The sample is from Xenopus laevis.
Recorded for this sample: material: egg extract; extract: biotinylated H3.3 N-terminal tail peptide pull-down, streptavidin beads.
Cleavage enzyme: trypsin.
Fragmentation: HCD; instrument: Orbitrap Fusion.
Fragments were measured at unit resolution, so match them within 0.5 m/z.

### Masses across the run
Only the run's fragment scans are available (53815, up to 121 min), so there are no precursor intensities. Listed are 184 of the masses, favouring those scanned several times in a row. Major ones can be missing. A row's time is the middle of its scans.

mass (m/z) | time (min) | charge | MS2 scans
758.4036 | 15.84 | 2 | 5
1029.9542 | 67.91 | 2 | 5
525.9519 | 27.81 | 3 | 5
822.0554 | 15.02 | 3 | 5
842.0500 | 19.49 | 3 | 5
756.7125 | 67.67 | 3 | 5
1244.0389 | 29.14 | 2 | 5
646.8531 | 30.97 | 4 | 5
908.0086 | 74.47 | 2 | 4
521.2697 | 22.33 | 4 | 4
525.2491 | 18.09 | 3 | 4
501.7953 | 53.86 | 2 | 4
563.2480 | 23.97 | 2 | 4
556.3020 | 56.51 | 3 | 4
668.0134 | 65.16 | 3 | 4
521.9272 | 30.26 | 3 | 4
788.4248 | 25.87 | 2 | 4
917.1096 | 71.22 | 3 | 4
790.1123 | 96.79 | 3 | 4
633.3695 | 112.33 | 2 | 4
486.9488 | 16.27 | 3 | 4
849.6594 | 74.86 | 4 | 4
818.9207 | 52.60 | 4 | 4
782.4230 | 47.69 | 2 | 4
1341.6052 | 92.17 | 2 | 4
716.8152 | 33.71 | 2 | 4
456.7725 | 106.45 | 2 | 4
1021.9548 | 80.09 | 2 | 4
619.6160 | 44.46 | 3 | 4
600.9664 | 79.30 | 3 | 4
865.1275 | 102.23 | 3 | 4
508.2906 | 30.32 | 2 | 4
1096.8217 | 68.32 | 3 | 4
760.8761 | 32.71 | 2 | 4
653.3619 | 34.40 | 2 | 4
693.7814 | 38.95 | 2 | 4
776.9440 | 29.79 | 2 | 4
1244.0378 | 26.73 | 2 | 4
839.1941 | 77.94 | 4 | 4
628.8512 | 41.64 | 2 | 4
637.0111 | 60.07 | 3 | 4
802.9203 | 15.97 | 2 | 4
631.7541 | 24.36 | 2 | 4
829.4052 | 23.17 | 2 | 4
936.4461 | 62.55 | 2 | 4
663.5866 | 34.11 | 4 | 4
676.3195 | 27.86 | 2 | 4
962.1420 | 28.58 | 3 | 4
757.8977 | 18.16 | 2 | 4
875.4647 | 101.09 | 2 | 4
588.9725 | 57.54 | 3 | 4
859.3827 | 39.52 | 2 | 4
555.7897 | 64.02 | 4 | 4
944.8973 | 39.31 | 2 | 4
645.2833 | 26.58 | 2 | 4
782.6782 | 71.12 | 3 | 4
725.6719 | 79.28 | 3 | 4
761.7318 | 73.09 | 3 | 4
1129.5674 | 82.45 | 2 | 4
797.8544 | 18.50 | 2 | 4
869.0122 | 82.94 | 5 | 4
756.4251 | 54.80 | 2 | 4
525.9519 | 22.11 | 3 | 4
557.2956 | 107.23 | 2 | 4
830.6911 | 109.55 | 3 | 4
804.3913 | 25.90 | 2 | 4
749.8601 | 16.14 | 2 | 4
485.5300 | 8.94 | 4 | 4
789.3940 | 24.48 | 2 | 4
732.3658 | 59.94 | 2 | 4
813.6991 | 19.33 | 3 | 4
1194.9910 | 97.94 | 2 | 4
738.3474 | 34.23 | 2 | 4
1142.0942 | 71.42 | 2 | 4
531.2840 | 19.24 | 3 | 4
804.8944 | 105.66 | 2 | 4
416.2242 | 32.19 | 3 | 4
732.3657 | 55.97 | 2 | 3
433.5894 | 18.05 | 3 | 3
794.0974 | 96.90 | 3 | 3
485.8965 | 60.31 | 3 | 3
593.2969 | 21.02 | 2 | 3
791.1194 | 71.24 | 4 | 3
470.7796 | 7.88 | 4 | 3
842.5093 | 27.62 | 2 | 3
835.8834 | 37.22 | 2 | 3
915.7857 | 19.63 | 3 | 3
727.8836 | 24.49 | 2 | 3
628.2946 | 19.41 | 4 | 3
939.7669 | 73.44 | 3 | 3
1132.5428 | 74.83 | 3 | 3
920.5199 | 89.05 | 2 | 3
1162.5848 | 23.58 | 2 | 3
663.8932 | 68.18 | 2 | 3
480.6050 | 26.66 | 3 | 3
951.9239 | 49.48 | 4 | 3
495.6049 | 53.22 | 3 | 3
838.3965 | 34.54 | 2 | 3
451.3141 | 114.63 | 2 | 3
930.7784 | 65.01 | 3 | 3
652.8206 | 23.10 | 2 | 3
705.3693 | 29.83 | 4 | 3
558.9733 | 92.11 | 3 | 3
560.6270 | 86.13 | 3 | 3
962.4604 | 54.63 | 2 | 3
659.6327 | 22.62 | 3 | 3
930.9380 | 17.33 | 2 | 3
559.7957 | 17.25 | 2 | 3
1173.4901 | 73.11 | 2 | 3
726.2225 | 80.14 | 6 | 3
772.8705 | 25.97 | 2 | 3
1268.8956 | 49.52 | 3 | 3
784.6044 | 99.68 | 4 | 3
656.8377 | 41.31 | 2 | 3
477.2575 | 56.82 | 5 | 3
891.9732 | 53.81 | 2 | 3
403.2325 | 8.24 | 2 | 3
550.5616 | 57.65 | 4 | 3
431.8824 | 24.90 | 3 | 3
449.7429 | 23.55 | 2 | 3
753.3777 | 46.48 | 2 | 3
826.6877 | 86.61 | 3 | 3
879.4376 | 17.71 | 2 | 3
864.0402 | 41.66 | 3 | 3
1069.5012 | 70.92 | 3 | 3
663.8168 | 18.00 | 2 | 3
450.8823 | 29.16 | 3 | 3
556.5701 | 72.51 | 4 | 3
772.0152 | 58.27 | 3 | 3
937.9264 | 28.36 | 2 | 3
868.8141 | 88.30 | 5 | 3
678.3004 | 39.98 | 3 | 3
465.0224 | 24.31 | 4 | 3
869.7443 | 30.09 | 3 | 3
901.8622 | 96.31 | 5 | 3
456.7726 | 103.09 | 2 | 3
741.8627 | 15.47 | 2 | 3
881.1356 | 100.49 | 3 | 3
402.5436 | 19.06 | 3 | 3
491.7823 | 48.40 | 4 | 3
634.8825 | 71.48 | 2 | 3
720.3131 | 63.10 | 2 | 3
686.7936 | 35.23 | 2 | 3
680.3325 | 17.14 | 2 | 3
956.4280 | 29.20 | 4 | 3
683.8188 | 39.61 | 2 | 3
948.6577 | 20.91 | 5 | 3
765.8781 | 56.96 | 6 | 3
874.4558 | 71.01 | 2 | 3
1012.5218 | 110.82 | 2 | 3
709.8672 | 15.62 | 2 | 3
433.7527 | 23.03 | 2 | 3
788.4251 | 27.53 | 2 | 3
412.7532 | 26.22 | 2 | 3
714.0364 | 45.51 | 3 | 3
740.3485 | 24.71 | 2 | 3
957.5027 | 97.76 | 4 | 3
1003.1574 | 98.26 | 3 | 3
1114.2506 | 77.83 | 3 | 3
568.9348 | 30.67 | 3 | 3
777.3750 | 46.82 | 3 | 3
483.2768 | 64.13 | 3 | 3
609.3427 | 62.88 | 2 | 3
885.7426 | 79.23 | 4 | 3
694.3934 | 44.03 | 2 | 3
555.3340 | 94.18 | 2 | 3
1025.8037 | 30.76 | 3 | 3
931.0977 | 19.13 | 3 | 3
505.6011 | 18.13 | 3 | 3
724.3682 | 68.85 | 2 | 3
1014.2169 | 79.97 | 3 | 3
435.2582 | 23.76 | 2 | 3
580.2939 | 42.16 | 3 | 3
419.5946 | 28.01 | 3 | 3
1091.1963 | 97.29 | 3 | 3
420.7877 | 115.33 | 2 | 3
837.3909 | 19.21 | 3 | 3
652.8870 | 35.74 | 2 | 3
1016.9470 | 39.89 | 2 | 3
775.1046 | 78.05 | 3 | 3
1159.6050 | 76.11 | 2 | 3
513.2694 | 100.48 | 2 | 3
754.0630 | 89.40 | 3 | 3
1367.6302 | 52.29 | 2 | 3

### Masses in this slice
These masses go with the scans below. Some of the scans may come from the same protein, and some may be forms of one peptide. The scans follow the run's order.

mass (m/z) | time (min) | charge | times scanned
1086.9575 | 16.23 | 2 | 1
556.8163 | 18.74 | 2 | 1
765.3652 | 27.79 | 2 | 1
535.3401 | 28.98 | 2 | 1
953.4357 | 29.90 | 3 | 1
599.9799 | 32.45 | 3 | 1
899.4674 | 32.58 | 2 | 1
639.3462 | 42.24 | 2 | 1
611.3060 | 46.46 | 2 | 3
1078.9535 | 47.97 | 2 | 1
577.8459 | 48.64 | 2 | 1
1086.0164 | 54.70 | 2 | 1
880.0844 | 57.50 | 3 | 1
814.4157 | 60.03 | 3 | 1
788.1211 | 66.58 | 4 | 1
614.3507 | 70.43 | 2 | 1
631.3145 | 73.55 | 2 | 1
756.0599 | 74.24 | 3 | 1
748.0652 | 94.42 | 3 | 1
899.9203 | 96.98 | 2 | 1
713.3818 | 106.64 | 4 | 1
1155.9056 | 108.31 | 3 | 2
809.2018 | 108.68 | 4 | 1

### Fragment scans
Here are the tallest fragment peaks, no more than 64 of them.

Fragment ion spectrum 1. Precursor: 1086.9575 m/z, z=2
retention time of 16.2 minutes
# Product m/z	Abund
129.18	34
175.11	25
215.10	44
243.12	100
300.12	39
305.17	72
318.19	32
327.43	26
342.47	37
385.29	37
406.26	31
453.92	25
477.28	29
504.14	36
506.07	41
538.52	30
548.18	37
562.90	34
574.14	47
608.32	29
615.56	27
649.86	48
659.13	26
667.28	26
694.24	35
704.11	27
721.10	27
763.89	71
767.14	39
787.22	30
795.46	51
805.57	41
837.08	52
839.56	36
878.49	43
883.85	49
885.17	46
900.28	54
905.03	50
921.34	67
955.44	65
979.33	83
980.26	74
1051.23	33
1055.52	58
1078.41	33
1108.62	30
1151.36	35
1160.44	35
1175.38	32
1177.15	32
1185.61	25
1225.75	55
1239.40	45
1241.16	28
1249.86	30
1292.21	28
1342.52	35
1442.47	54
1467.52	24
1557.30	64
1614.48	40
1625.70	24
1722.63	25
Putative IDs:
* LESTEGDSDMETDSGAAATASK, 0.99
Source protein: Ubiquitin carboxyl-terminal hydrolase (usp14.S, Q641D7)
Assignments:
243.12: b2
979.33: y11
305.17: y3
1239.40: y13
215.10: a2
878.49: y10
548.18: y6
129.18: y1-H2O
406.26: y4
1108.62: y12
477.28: y5
704.11: a7
721.10: y15^2+
659.13: y8-NH3
1625.70: b16

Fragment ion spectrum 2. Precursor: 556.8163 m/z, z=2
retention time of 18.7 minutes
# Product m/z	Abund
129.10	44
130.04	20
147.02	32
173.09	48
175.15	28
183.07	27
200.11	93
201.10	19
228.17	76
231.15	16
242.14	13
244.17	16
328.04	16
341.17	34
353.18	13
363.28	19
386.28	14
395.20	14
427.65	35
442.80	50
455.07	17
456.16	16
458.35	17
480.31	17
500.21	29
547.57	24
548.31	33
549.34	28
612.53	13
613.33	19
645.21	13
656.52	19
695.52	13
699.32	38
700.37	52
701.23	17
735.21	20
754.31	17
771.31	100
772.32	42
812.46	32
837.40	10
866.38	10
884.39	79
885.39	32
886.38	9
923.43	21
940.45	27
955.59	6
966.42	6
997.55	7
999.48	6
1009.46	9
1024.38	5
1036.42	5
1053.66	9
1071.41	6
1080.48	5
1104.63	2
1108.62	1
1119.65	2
Putative IDs:
* NLLASLHTSR isolated at M+1, 0.99
Source protein: UBR-type domain-containing protein (XELAEV_18037980mg, A0A974HB40)
Assignments:
771.31: y7
200.11: a2
884.39: y8
228.17: b2
700.37: y6
442.80: y8^2+
772.32: y7 isotope
341.17: b3
885.39: y8 isotope
500.21: y4
175.15: y1
547.57: p-H2O^2+
363.28: y3
613.33: y5
754.31: y7-NH3
701.23: y6 isotope
244.17: y2-H2O
395.20: b4-NH3
386.28: y7^2+
612.53: b6
866.38: y8-H2O
997.55: y9

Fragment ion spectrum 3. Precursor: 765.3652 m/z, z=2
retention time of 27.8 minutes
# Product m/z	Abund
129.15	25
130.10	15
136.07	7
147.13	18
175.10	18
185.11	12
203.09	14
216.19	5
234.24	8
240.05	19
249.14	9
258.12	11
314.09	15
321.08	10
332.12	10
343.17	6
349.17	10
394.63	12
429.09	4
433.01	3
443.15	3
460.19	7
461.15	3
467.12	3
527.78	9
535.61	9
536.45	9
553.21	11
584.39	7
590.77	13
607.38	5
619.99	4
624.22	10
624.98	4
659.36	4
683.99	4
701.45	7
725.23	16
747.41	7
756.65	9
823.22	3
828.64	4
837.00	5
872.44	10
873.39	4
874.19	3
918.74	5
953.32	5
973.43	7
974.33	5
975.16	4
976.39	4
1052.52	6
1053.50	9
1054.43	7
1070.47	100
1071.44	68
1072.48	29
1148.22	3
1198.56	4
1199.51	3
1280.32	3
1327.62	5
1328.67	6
Putative IDs:
* TTEQPTFTASQYR, 0.99
Source protein: UBR-type domain-containing protein (XELAEV_18037980mg, A0A974HB40)
Assignments:
1070.47: y9
1071.44: y9 isotope
175.10: y1 or a2
725.23: y6
314.09: b3-H2O
203.09: b2
590.77: y10-H2O^2+
185.11: b2-H2O
553.21: y4
321.08: y2-NH3
332.12: b3
624.22: y5
872.44: y7
535.61: y9^2+
1053.50: y9-NH3
756.65: p-H2O^2+
973.43: y8
1054.43: y9-NH3 isotope
136.07: Imm-Y
460.19: b4
1052.52: y9-H2O
974.33: y8 isotope
873.39: y7 isotope
1198.56: y10
1199.51: y10 isotope
443.15: b4-NH3

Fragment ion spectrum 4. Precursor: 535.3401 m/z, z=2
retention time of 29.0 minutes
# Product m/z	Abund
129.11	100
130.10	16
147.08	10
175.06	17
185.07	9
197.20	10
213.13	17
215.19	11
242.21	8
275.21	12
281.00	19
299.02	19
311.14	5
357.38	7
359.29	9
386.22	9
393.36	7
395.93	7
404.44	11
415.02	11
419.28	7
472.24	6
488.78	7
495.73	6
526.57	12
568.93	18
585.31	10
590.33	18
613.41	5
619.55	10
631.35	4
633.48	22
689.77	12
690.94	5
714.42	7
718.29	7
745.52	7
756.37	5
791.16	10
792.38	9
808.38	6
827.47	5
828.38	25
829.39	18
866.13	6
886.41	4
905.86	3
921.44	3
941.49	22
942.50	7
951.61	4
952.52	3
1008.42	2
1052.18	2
Putative IDs:
* KLNEILLAR, 0.99
Source protein: Eukaryotic translation initiation factor 3 subunit C (eif3c, Q4QR58)
Assignments:
828.38: y7
941.49: y8
175.06: y1
526.57: p-H2O^2+
415.02: y7^2+
585.31: y5
359.29: y3
242.21: b2
942.50: y8 isotope
714.42: y6
472.24: y4

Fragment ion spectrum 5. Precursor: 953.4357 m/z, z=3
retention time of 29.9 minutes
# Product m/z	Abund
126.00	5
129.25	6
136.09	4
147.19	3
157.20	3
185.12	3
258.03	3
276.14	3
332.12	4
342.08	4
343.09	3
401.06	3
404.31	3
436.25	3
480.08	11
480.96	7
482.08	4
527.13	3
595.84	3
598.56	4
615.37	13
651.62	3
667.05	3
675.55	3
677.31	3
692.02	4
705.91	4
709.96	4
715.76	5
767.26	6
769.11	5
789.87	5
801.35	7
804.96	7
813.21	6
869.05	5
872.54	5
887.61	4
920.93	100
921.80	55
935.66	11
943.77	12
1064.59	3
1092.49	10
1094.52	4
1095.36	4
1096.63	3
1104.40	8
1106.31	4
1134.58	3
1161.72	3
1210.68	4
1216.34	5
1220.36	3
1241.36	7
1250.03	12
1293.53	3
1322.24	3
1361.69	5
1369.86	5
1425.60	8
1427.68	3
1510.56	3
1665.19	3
Putative IDs:
* GAGSSPLTSHAQVESESEDSTADPVSNAK, 0.99
Source protein: UBR-type domain-containing protein (XELAEV_18037980mg, A0A974HB40)
Assignments:
615.37: y6
1250.03: y24^2+
935.66: b19^2+
1104.40: y11
801.35: y8
769.11: y15^2+
342.08: b5-H2O
147.19: y1
1293.53: y25^2+

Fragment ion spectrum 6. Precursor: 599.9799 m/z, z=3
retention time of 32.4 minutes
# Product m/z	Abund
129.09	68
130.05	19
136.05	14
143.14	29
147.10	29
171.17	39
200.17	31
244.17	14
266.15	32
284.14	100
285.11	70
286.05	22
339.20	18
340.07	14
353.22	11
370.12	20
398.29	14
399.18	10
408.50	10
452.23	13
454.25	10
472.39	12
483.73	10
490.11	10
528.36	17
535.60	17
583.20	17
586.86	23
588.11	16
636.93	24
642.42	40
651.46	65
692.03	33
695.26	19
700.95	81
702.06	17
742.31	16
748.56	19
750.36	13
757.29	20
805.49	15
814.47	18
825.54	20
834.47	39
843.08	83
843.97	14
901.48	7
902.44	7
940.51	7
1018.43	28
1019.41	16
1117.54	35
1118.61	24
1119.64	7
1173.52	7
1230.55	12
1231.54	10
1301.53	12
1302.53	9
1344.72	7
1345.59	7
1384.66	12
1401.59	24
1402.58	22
Putative IDs:
* LGNLVENNERIFDHK, 0.99
Source protein: Eukaryotic translation initiation factor 3 subunit C (eif3c, Q4QR58)
Assignments:
284.14: y2
843.08: y14^2+
700.95: y11^2+
129.09: y1-H2O
651.46: y10^2+
642.42: y10-H2O^2+ or y5-NH3
171.17: b2
266.15: y2-H2O
200.17: y3^2+
147.10: y1
143.14: a2 or b3^2+
586.86: y9^2+
757.29: y12^2+
814.47: y13^2+
805.49: y13-H2O^2+
398.29: b4
1301.53: y10
408.50: y6^2+
1302.53: y10 isotope

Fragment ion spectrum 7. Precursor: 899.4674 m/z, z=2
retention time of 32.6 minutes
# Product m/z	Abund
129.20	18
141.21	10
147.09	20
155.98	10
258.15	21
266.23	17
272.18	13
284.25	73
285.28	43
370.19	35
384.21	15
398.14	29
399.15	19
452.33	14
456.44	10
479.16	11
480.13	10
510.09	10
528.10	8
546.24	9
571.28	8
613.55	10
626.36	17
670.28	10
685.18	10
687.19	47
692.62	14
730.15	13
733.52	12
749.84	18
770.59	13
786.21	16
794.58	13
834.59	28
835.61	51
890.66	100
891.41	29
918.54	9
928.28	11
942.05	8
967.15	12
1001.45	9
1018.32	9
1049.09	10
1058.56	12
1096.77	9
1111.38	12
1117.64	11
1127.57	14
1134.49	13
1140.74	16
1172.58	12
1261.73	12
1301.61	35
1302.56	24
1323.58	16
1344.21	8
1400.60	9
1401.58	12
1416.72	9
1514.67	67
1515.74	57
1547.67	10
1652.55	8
Same neutral mass as scan 6, at another charge and at about the same time. Recurring here: scan 6's b4, y1, y2 and y10.
Putative IDs:
* LGNLVENNERIFDHK, 0.99
Source protein: Eukaryotic translation initiation factor 3 subunit C (eif3c, Q4QR58)
Assignments:
890.66: p-H2O^2+
284.25: y2
1514.67: b13
1515.74: b13 isotope
370.19: a4
1301.61: y10
398.14: b4
1302.56: y10 isotope
147.09: y1
129.20: y1-H2O
626.36: b6
266.23: y2-H2O
1172.58: y9
1058.56: y8
479.16: b5-H2O
1400.60: y11
546.24: y4

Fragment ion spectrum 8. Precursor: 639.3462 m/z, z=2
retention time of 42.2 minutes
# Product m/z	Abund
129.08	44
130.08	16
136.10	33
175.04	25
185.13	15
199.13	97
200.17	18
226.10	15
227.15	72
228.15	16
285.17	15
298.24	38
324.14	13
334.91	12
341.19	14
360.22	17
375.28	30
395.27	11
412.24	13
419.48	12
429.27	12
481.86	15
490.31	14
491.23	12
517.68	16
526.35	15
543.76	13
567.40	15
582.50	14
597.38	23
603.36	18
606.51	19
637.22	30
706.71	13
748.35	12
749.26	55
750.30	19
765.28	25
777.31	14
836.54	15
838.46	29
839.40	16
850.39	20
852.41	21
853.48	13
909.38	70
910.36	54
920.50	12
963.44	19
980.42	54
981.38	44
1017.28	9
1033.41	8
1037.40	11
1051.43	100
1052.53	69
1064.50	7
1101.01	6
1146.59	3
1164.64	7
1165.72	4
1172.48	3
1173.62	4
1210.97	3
Putative IDs:
* LLAAGSQFDTVR, 0.99
Source protein: UBR-type domain-containing protein (XELAEV_18037980mg, A0A974HB40)
Assignments:
1051.43: y10
199.13: a2
227.15: b2
909.38: y8
1052.53: y10 isotope
980.42: y9
298.24: b3
375.28: y3
637.22: y5
175.04: y1
765.28: y6
852.41: y7
963.44: y9-NH3
481.86: y9-H2O^2+
526.35: y10^2+
341.19: a4
490.31: y4
853.48: y7 isotope
748.35: y6-NH3
1033.41: y10-H2O
1164.64: y11
1165.72: y11 isotope
1146.59: y11-H2O

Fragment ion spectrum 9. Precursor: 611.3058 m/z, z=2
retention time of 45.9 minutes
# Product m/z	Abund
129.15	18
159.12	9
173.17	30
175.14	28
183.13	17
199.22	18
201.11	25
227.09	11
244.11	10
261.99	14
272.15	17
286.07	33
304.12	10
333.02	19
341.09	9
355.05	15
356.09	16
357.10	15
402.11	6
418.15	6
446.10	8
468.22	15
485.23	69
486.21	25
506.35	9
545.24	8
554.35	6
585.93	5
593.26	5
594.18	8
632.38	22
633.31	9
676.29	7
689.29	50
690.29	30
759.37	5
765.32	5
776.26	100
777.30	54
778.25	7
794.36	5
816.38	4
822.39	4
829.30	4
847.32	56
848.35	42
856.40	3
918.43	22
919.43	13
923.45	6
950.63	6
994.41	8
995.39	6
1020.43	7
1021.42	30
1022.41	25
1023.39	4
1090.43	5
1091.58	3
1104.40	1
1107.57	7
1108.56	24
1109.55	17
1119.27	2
Putative IDs: no reliable match

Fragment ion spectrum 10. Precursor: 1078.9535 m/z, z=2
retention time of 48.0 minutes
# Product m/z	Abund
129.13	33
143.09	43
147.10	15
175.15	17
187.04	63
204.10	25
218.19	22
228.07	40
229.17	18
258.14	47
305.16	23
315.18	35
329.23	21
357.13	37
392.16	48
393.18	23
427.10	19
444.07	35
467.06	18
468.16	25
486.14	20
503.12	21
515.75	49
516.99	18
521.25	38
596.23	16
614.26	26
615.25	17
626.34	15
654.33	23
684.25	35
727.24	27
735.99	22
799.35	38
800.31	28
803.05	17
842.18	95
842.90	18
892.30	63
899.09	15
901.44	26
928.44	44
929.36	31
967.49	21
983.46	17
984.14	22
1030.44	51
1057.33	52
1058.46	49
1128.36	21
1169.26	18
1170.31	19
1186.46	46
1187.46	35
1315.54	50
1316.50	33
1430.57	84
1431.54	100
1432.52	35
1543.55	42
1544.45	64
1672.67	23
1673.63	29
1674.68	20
Putative IDs:
* GLGEQELDEEEEDYESSAK, 0.99
Source protein: Leucyl-cystinyl aminopeptidase (lnpep.L, Q5U5D5)
Assignments:
1430.57: y12
1057.33: y9
1315.54: y11
392.16: y4
1186.46: y10
928.44: y8
143.09: a2
1543.55: y13
228.07: b3
799.35: y7
521.25: y5
357.13: b4
684.25: y6
1187.46: y10 isotope
1316.50: y11 isotope
129.13: y1-H2O
929.36: y8 isotope
1673.63: y14 isotope
727.24: b7
614.26: b6
468.16: b5-NH3
1672.67: y14
305.16: y3
218.19: y2
329.23: a4
503.12: y5-H2O
467.06: b5-H2O
596.23: b6-H2O
147.10: y1

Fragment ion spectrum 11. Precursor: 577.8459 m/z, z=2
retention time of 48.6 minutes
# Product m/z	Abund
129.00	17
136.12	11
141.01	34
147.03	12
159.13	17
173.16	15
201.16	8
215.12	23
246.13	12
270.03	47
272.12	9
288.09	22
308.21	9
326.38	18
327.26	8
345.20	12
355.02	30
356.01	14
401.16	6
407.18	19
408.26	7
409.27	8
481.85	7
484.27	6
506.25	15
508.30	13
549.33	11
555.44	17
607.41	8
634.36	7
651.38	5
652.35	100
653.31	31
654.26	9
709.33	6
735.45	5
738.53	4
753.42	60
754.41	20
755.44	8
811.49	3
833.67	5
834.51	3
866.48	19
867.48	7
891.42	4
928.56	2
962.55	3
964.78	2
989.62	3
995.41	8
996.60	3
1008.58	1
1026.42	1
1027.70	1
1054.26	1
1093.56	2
Putative IDs:
* GTEITPPIVVK isolated at M+1, 0.99
Source protein: Eukaryotic translation initiation factor 3 subunit C (eif3c, Q4QR58)
Assignments:
652.35: y6
753.42: y7
270.03: b3-H2O
141.01: b2-H2O
653.31: y6 isotope
288.09: b3
754.41: y7 isotope
866.48: y8
129.00: y1-H2O
159.13: b2
555.44: y5
345.20: y3
246.13: y2
147.03: y1
549.33: y10^2+
867.48: y8 isotope
634.36: y6-H2O
484.27: b5-H2O
401.16: b4
735.45: y7-H2O
891.42: b9-NH3
989.62: b10-H2O

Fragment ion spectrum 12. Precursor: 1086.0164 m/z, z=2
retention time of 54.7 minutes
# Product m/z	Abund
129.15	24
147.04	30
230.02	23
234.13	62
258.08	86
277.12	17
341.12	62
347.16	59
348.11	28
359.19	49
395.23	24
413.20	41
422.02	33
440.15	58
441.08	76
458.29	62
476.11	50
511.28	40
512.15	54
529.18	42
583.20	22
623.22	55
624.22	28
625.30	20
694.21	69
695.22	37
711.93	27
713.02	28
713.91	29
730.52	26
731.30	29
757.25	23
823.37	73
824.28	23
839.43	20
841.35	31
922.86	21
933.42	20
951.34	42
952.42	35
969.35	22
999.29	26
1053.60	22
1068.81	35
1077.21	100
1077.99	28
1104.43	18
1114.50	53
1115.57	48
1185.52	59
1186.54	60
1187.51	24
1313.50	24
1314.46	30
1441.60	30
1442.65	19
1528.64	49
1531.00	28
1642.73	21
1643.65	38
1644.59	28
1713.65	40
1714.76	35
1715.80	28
Putative IDs:
* QETVANSQQAYQEAFEISK, 0.99
Source protein: 14-3-3 protein beta/alpha-B (ywhab-b, Q8AVQ3)
Assignments:
1077.21: p-H2O^2+
258.08: b2
441.08: b4-NH3
823.37: y7
694.21: y6
341.12: b3-H2O
458.29: b4
234.13: y2
347.16: y3
1185.52: y10
440.15: b4-H2O
623.22: y5
512.15: b5-NH3
1114.50: y9
476.11: y4
359.19: b3
1528.64: y13
951.34: y8
529.18: b5
511.28: b5-H2O
1713.65: y15
695.22: y6 isotope
1714.76: y15 isotope
841.35: b8-NH3
147.04: y1
1441.60: y12
624.22: y5 isotope
1313.50: y11
230.02: a2
824.28: y7 isotope
969.35: b9-NH3
1642.73: y14
933.42: y8-H2O
1442.65: y12 isotope

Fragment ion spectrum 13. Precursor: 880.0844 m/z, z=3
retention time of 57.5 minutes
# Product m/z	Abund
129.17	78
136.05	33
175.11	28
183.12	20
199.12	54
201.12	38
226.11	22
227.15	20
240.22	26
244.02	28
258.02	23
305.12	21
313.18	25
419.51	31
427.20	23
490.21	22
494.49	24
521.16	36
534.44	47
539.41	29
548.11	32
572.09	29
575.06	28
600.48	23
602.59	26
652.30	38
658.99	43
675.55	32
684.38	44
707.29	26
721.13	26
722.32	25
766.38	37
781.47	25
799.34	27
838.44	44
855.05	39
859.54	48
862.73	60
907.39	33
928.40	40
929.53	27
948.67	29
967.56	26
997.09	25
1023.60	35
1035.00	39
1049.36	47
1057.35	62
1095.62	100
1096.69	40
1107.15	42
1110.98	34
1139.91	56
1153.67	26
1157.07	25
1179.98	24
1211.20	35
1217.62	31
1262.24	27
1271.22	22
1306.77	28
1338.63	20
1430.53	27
Relative to scan 10, the neutral mass is about 481.34 Da heavier. The peaks in common include scan 10's y3, y5, y6, y7, y8, y9 and y12. Moved by the same mass: that scan's b4 to 838.44 (b8 here), b6 to 1095.62 (b10 here).
Putative IDs:
* LLVRGLGEQELDEEEEDYESSAK, 0.99
Source protein: Leucyl-cystinyl aminopeptidase (lnpep.L, Q5U5D5)
Assignments:
1095.62: b10
129.17: y1-H2O
1057.35: y9
199.12: a2
684.38: y6
838.44: b8
928.40: y8
1096.69: b10 isotope
652.30: b6
521.16: y5
1211.20: b21^2+
136.05: Imm-Y
548.11: b10^2+
539.41: b5
929.53: y8 isotope
799.34: y7
1430.53: y12
1157.07: y20^2+
305.12: y3

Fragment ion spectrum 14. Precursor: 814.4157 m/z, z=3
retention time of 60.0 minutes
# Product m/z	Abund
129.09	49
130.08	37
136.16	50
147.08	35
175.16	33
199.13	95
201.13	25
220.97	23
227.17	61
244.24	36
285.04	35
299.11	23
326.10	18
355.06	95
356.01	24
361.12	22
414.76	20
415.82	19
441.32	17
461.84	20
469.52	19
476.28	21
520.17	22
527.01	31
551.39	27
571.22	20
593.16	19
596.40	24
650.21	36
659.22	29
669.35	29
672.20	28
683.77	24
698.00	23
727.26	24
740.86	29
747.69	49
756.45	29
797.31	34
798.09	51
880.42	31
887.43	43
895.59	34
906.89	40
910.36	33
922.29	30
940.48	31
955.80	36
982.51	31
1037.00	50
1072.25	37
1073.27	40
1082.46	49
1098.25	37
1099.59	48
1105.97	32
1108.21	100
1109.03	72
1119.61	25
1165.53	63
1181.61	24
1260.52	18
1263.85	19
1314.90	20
Putative IDs:
* ILAAETDRLNYVGNNFSSDTLK, 0.99
Source protein: DNA-directed RNA polymerase I subunit RPA49 (polr1e, Q6GLI9)
Assignments:
1108.21: y20^2+
199.13: a2
227.17: b2
1037.00: y18^2+
136.16: Imm-Y
129.09: y1-H2O
1082.46: y10
1072.25: y19^2+
650.21: y6
147.08: y1
797.31: y7
922.29: y16^2+
1181.61: y11
361.12: y3
476.28: y4
326.10: y6^2+
1260.52: b11

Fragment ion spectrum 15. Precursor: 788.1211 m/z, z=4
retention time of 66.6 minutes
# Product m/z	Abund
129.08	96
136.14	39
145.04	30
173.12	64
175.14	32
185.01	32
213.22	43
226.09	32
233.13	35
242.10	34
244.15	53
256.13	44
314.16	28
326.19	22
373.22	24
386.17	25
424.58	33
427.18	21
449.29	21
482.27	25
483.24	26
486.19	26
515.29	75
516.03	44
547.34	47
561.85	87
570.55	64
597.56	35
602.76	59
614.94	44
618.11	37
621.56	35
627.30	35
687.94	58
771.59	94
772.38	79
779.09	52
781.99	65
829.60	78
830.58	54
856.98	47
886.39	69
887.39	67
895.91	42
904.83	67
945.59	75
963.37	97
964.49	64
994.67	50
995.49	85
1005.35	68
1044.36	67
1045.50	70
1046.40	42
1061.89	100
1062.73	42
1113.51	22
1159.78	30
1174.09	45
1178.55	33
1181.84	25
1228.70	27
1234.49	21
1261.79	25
Putative IDs: unassigned

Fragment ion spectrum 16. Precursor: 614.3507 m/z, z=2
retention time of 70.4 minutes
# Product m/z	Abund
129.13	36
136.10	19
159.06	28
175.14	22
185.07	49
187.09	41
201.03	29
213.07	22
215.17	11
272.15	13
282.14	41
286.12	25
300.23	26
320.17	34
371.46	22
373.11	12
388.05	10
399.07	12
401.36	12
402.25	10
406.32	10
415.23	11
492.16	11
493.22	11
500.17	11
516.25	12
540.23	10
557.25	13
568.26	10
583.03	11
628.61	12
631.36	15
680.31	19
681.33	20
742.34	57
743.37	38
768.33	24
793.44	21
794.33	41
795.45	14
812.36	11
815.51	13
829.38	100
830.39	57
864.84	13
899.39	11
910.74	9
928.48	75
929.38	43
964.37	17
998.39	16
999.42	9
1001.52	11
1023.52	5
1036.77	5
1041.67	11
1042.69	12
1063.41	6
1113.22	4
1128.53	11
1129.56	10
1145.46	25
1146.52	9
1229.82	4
Putative IDs:
* VSIVSPEDILR, 0.99
Source protein: Ubiquitin carboxyl-terminal hydrolase (usp14.S, Q641D7)
Assignments:
829.38: y7
928.48: y8
830.39: y7 isotope
742.34: y6
929.38: y8 isotope
187.09: b2
282.14: b3-H2O
159.06: a2
300.23: b3
175.14: y1
272.15: a3
401.36: y3
516.25: y4
1041.67: y9
812.36: y7-NH3
415.23: y7^2+
1128.53: y10
1129.56: y10 isotope
1023.52: y9-H2O

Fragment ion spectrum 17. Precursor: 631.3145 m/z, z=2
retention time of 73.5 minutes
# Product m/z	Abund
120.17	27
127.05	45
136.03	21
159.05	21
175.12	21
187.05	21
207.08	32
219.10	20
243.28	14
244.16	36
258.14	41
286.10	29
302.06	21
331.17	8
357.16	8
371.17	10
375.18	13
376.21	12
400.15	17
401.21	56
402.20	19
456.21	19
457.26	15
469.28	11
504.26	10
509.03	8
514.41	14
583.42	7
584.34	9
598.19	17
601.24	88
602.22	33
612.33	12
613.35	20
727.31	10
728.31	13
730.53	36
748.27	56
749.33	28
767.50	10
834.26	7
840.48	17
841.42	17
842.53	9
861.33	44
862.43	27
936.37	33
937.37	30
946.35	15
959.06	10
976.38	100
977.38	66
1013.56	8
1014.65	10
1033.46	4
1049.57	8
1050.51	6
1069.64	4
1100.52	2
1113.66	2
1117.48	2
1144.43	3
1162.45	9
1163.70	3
Putative IDs:
* VWDLFPEAER, 0.99
Source protein: Eukaryotic translation initiation factor 3 subunit C (eif3c, Q4QR58)
Assignments:
976.38: y8
601.24: y5
977.38: y8 isotope
748.27: y6
401.21: b3
861.33: y7
258.14: a2
602.22: y5 isotope
286.10: b2
749.33: y6 isotope
120.17: Imm-F
862.43: y7 isotope
175.12: y1
159.05: Imm-W
402.20: b3 isotope
375.18: y3
504.26: y4
1162.45: y9
357.16: y3-H2O
583.42: y5-H2O
1069.64: b9-H2O
1144.43: y9-H2O

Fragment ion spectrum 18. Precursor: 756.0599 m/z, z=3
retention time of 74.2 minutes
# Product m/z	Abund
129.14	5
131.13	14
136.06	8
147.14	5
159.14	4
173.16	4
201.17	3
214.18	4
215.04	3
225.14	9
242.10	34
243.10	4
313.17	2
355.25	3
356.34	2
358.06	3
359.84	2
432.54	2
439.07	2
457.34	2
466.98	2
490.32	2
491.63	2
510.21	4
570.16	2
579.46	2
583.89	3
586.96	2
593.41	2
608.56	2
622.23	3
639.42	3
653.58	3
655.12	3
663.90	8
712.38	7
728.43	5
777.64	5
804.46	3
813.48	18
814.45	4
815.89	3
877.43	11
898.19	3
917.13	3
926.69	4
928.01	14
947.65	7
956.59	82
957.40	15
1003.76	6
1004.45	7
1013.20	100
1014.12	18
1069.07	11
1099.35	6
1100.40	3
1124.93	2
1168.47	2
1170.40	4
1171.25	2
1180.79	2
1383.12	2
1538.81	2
Putative IDs:
* LQIGTQAVERAPSYIEMFGR, 0.99
Source protein: UBR-type domain-containing protein (XELAEV_18037980mg, A0A974HB40)
Assignments:
1013.20: y18^2+
956.59: y17^2+
242.10: b2
813.48: y14^2+
928.01: y16^2+
877.43: y15^2+
225.14: b2-NH3
136.06: Imm-Y
663.90: y11^2+
712.38: b7
1099.35: y9
728.43: y12^2+
510.21: y4
1170.40: y10
804.46: y14-H2O^2+
1100.40: y9 isotope
622.23: y5-NH3
639.42: y5
355.25: b3
1171.25: y10 isotope

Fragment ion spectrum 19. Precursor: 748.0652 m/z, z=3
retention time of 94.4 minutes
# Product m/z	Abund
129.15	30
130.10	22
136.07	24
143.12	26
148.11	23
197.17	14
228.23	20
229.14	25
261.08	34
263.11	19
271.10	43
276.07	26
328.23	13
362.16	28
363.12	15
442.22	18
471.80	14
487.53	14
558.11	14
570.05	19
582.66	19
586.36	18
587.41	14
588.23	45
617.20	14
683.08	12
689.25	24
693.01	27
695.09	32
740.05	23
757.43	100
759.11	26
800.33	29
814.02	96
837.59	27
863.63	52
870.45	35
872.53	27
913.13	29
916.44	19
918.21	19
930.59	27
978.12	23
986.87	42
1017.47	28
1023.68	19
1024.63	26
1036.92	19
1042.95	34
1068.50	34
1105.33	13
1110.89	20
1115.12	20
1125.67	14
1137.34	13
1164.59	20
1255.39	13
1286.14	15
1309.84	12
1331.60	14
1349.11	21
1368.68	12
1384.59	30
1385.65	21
Putative IDs:
* AAQFVDLLGYFSLKTPQSEK, 0.99
Source protein: UBR-type domain-containing protein (XELAEV_18037980mg, A0A974HB40)
Assignments:
863.63: y15^2+
588.23: y5
271.10: b3
986.87: y17^2+
1384.59: y12
800.33: y7-NH3
913.13: y16^2+
1017.47: y9
930.59: y8
693.01: y12^2+
143.12: b2
276.07: y2
136.07: Imm-Y
689.25: y6
1385.65: y12 isotope
1164.59: y10
582.66: y10^2+
363.12: y3

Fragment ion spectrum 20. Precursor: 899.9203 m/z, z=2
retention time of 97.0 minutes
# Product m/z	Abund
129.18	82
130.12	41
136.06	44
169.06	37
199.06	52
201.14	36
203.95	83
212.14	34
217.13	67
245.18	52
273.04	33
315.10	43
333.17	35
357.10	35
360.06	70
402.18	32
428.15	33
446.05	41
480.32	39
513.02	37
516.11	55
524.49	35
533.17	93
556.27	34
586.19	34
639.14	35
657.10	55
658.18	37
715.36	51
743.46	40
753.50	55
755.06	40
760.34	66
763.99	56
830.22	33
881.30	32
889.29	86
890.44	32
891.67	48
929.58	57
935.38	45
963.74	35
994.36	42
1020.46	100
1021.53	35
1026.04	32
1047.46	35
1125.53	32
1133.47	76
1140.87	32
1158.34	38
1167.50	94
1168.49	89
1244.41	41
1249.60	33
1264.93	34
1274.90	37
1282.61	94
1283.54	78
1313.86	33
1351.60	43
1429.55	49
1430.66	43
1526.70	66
Putative IDs:
* ASNPFDFMENISLEGK, 0.99
Source protein: ribonucleoside-diphosphate reductase (rrm2.2.L, Q801Q4)
Assignments:
1020.46: y9
1282.61: y11
1167.50: y10
533.17: y5
889.29: y8
203.95: y2
1283.54: y11 isotope
760.34: y7
1526.70: y13
763.99: y13^2+
245.18: a3
715.36: y12^2+
1429.55: y12
1430.66: y12 isotope
446.05: y4
333.17: y3
1021.53: y9 isotope
273.04: b3
890.44: y8 isotope

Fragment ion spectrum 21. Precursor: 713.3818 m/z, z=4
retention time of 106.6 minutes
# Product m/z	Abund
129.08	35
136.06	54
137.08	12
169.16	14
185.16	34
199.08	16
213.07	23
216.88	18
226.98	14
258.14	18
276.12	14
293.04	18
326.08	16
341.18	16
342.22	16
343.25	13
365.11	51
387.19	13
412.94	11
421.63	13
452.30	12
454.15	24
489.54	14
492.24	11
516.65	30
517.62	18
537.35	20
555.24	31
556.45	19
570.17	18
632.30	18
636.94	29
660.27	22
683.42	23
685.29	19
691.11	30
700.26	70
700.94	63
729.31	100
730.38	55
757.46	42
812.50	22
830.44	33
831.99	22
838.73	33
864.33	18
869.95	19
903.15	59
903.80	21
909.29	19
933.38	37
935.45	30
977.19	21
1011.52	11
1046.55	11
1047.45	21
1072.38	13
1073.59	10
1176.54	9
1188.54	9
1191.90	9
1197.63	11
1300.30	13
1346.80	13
Putative IDs:
* VLKDVKFPLMLDIYELCTPDLQEK, 0.99
Source protein: Ubiquitin carboxyl-terminal hydrolase (usp14.S, Q641D7)
Assignments:
729.31: y6
700.26: b12^2+
903.15: b15^2+
730.38: y6 isotope
136.06: Imm-Y
365.11: y6^2+
933.38: y8
129.08: y1-H2O
185.16: a2
830.44: b7 or y7
838.73: b14^2+
555.24: b5
683.42: b6
213.07: b2
812.50: b7-H2O or y7-H2O
537.35: b5-H2O
632.30: y5
258.14: y2-H2O
342.22: b6^2+
341.18: b3
276.12: y2
1046.55: y9

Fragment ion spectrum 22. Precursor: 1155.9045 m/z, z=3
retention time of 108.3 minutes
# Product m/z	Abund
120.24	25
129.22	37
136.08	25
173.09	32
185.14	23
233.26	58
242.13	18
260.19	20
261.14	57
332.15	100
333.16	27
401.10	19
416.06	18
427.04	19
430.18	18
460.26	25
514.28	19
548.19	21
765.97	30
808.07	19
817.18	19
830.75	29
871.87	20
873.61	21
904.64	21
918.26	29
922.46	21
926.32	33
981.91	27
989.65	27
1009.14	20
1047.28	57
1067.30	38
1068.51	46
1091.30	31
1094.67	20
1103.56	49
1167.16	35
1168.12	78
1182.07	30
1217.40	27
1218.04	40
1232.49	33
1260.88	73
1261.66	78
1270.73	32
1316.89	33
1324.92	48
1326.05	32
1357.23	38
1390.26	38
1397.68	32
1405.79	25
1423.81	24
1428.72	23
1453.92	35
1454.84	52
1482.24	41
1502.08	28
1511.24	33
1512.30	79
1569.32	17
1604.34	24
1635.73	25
Putative IDs:
* FLALDEEQSVELLQTYLQYDYRGTQESVK, 0.99
Source protein: Nucleoporin NUP188 (nup188.S, A0A1L8F1N1)
Assignments:
332.15: b3
1261.66: b11
1260.88: y21^2+
233.26: a2
261.14: b2
1103.56: y18^2+
1324.92: y22^2+
1067.30: y9
129.22: y1-H2O
1453.92: y24^2+
926.32: y15^2+
1511.24: y25^2+
1217.40: y20^2+
136.08: Imm-Y
904.64: y8

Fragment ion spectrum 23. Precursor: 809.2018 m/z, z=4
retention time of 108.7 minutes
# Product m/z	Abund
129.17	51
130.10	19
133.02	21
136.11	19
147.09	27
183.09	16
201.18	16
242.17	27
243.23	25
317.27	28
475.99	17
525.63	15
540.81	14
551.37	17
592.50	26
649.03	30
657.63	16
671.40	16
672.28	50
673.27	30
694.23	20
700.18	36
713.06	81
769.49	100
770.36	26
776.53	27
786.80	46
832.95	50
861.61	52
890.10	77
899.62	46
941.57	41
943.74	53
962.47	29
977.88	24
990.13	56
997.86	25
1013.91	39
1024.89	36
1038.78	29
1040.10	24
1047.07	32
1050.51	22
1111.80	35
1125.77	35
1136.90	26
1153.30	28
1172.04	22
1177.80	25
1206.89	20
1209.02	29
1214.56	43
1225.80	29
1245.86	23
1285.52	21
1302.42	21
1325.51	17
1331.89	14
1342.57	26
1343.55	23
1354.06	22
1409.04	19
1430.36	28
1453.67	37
Putative IDs:
* KGTDRAAQIELLQLLAGIAEENNLGQGIAVK, 0.99
Source protein: Eukaryotic translation initiation factor 3 subunit C (eif3c, Q4QR58)
Assignments:
769.49: b14^2+
713.06: b13^2+
890.10: b17^2+
861.61: b16^2+
129.17: y1-H2O
672.28: y7
899.62: y9
941.57: b9
1013.91: y10
700.18: b7
1047.07: b20^2+
649.03: b12^2+
317.27: y3
147.09: y1
1342.57: y13
592.50: b11^2+
1343.55: y13 isotope
551.37: b15^3+

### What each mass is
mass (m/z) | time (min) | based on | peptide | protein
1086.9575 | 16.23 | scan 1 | LESTEGDSDMETDSGAAATASK | usp14.S
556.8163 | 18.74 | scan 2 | NLLASLHTSR isolated at M+1 | UBR-type domain-containing protein (A0A974HB40)
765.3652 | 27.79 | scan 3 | TTEQPTFTASQYR | UBR-type domain-containing protein (A0A974HB40)
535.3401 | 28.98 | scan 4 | KLNEILLAR | eif3c
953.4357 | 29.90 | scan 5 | GAGSSPLTSHAQVESESEDSTADPVSNAK | UBR-type domain-containing protein (A0A974HB40)
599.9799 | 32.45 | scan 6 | LGNLVENNERIFDHK | eif3c
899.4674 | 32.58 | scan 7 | LGNLVENNERIFDHK | eif3c
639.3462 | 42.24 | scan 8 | LLAAGSQFDTVR | UBR-type domain-containing protein (A0A974HB40)
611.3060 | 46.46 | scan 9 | no label | -
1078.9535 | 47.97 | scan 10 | GLGEQELDEEEEDYESSAK | lnpep.L
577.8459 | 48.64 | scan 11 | GTEITPPIVVK isolated at M+1 | eif3c
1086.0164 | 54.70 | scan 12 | QETVANSQQAYQEAFEISK | ywhab-b
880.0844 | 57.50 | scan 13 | LLVRGLGEQELDEEEEDYESSAK | lnpep.L
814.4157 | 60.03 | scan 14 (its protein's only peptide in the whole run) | ILAAETDRLNYVGNNFSSDTLK | polr1e (rests on one peptide)
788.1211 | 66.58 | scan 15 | no label | -
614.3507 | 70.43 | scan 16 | VSIVSPEDILR | usp14.S
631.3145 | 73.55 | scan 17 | VWDLFPEAER | eif3c
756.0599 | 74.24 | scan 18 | LQIGTQAVERAPSYIEMFGR | UBR-type domain-containing protein (A0A974HB40)
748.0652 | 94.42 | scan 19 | AAQFVDLLGYFSLKTPQSEK | UBR-type domain-containing protein (A0A974HB40)
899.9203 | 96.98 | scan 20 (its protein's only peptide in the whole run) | ASNPFDFMENISLEGK | rrm2.2.L (rests on one peptide)
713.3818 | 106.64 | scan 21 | VLKDVKFPLMLDIYELCTPDLQEK | usp14.S
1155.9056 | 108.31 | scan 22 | FLALDEEQSVELLQTYLQYDYRGTQESVK | nup188.S
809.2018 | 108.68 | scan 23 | KGTDRAAQIELLQLLAGIAEENNLGQGIAVK | eif3c

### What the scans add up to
- Scans 1, 16 and 21: 3 peptides of Ubiquitin carboxyl-terminal hydrolase (usp14.S, Q641D7). These scans cover residues 215-236, 341-364 and 450-460 of its 489 residues.
- Scans 2, 3, 5, 8, 18 and 19: 6 peptides of UBR-type domain-containing protein (XELAEV_18037980mg, A0A974HB40). These scans cover residues 267-295, 1031-1042, 2406-2425, 2579-2588, 3507-3526 and 3887-3899 of its 5225 residues.
- Scans 4, 6, 7, 11, 17 and 23: 5 peptides of Eukaryotic translation initiation factor 3 subunit C (eif3c, Q4QR58). These scans cover residues 324-343, 346-376, 767-776 and 865-879 of its 926 residues.
- Scans 10 and 13: 2 peptides of Leucyl-cystinyl aminopeptidase (lnpep.L, Q5U5D5). These scans cover residues 52-74 of its 1024 residues.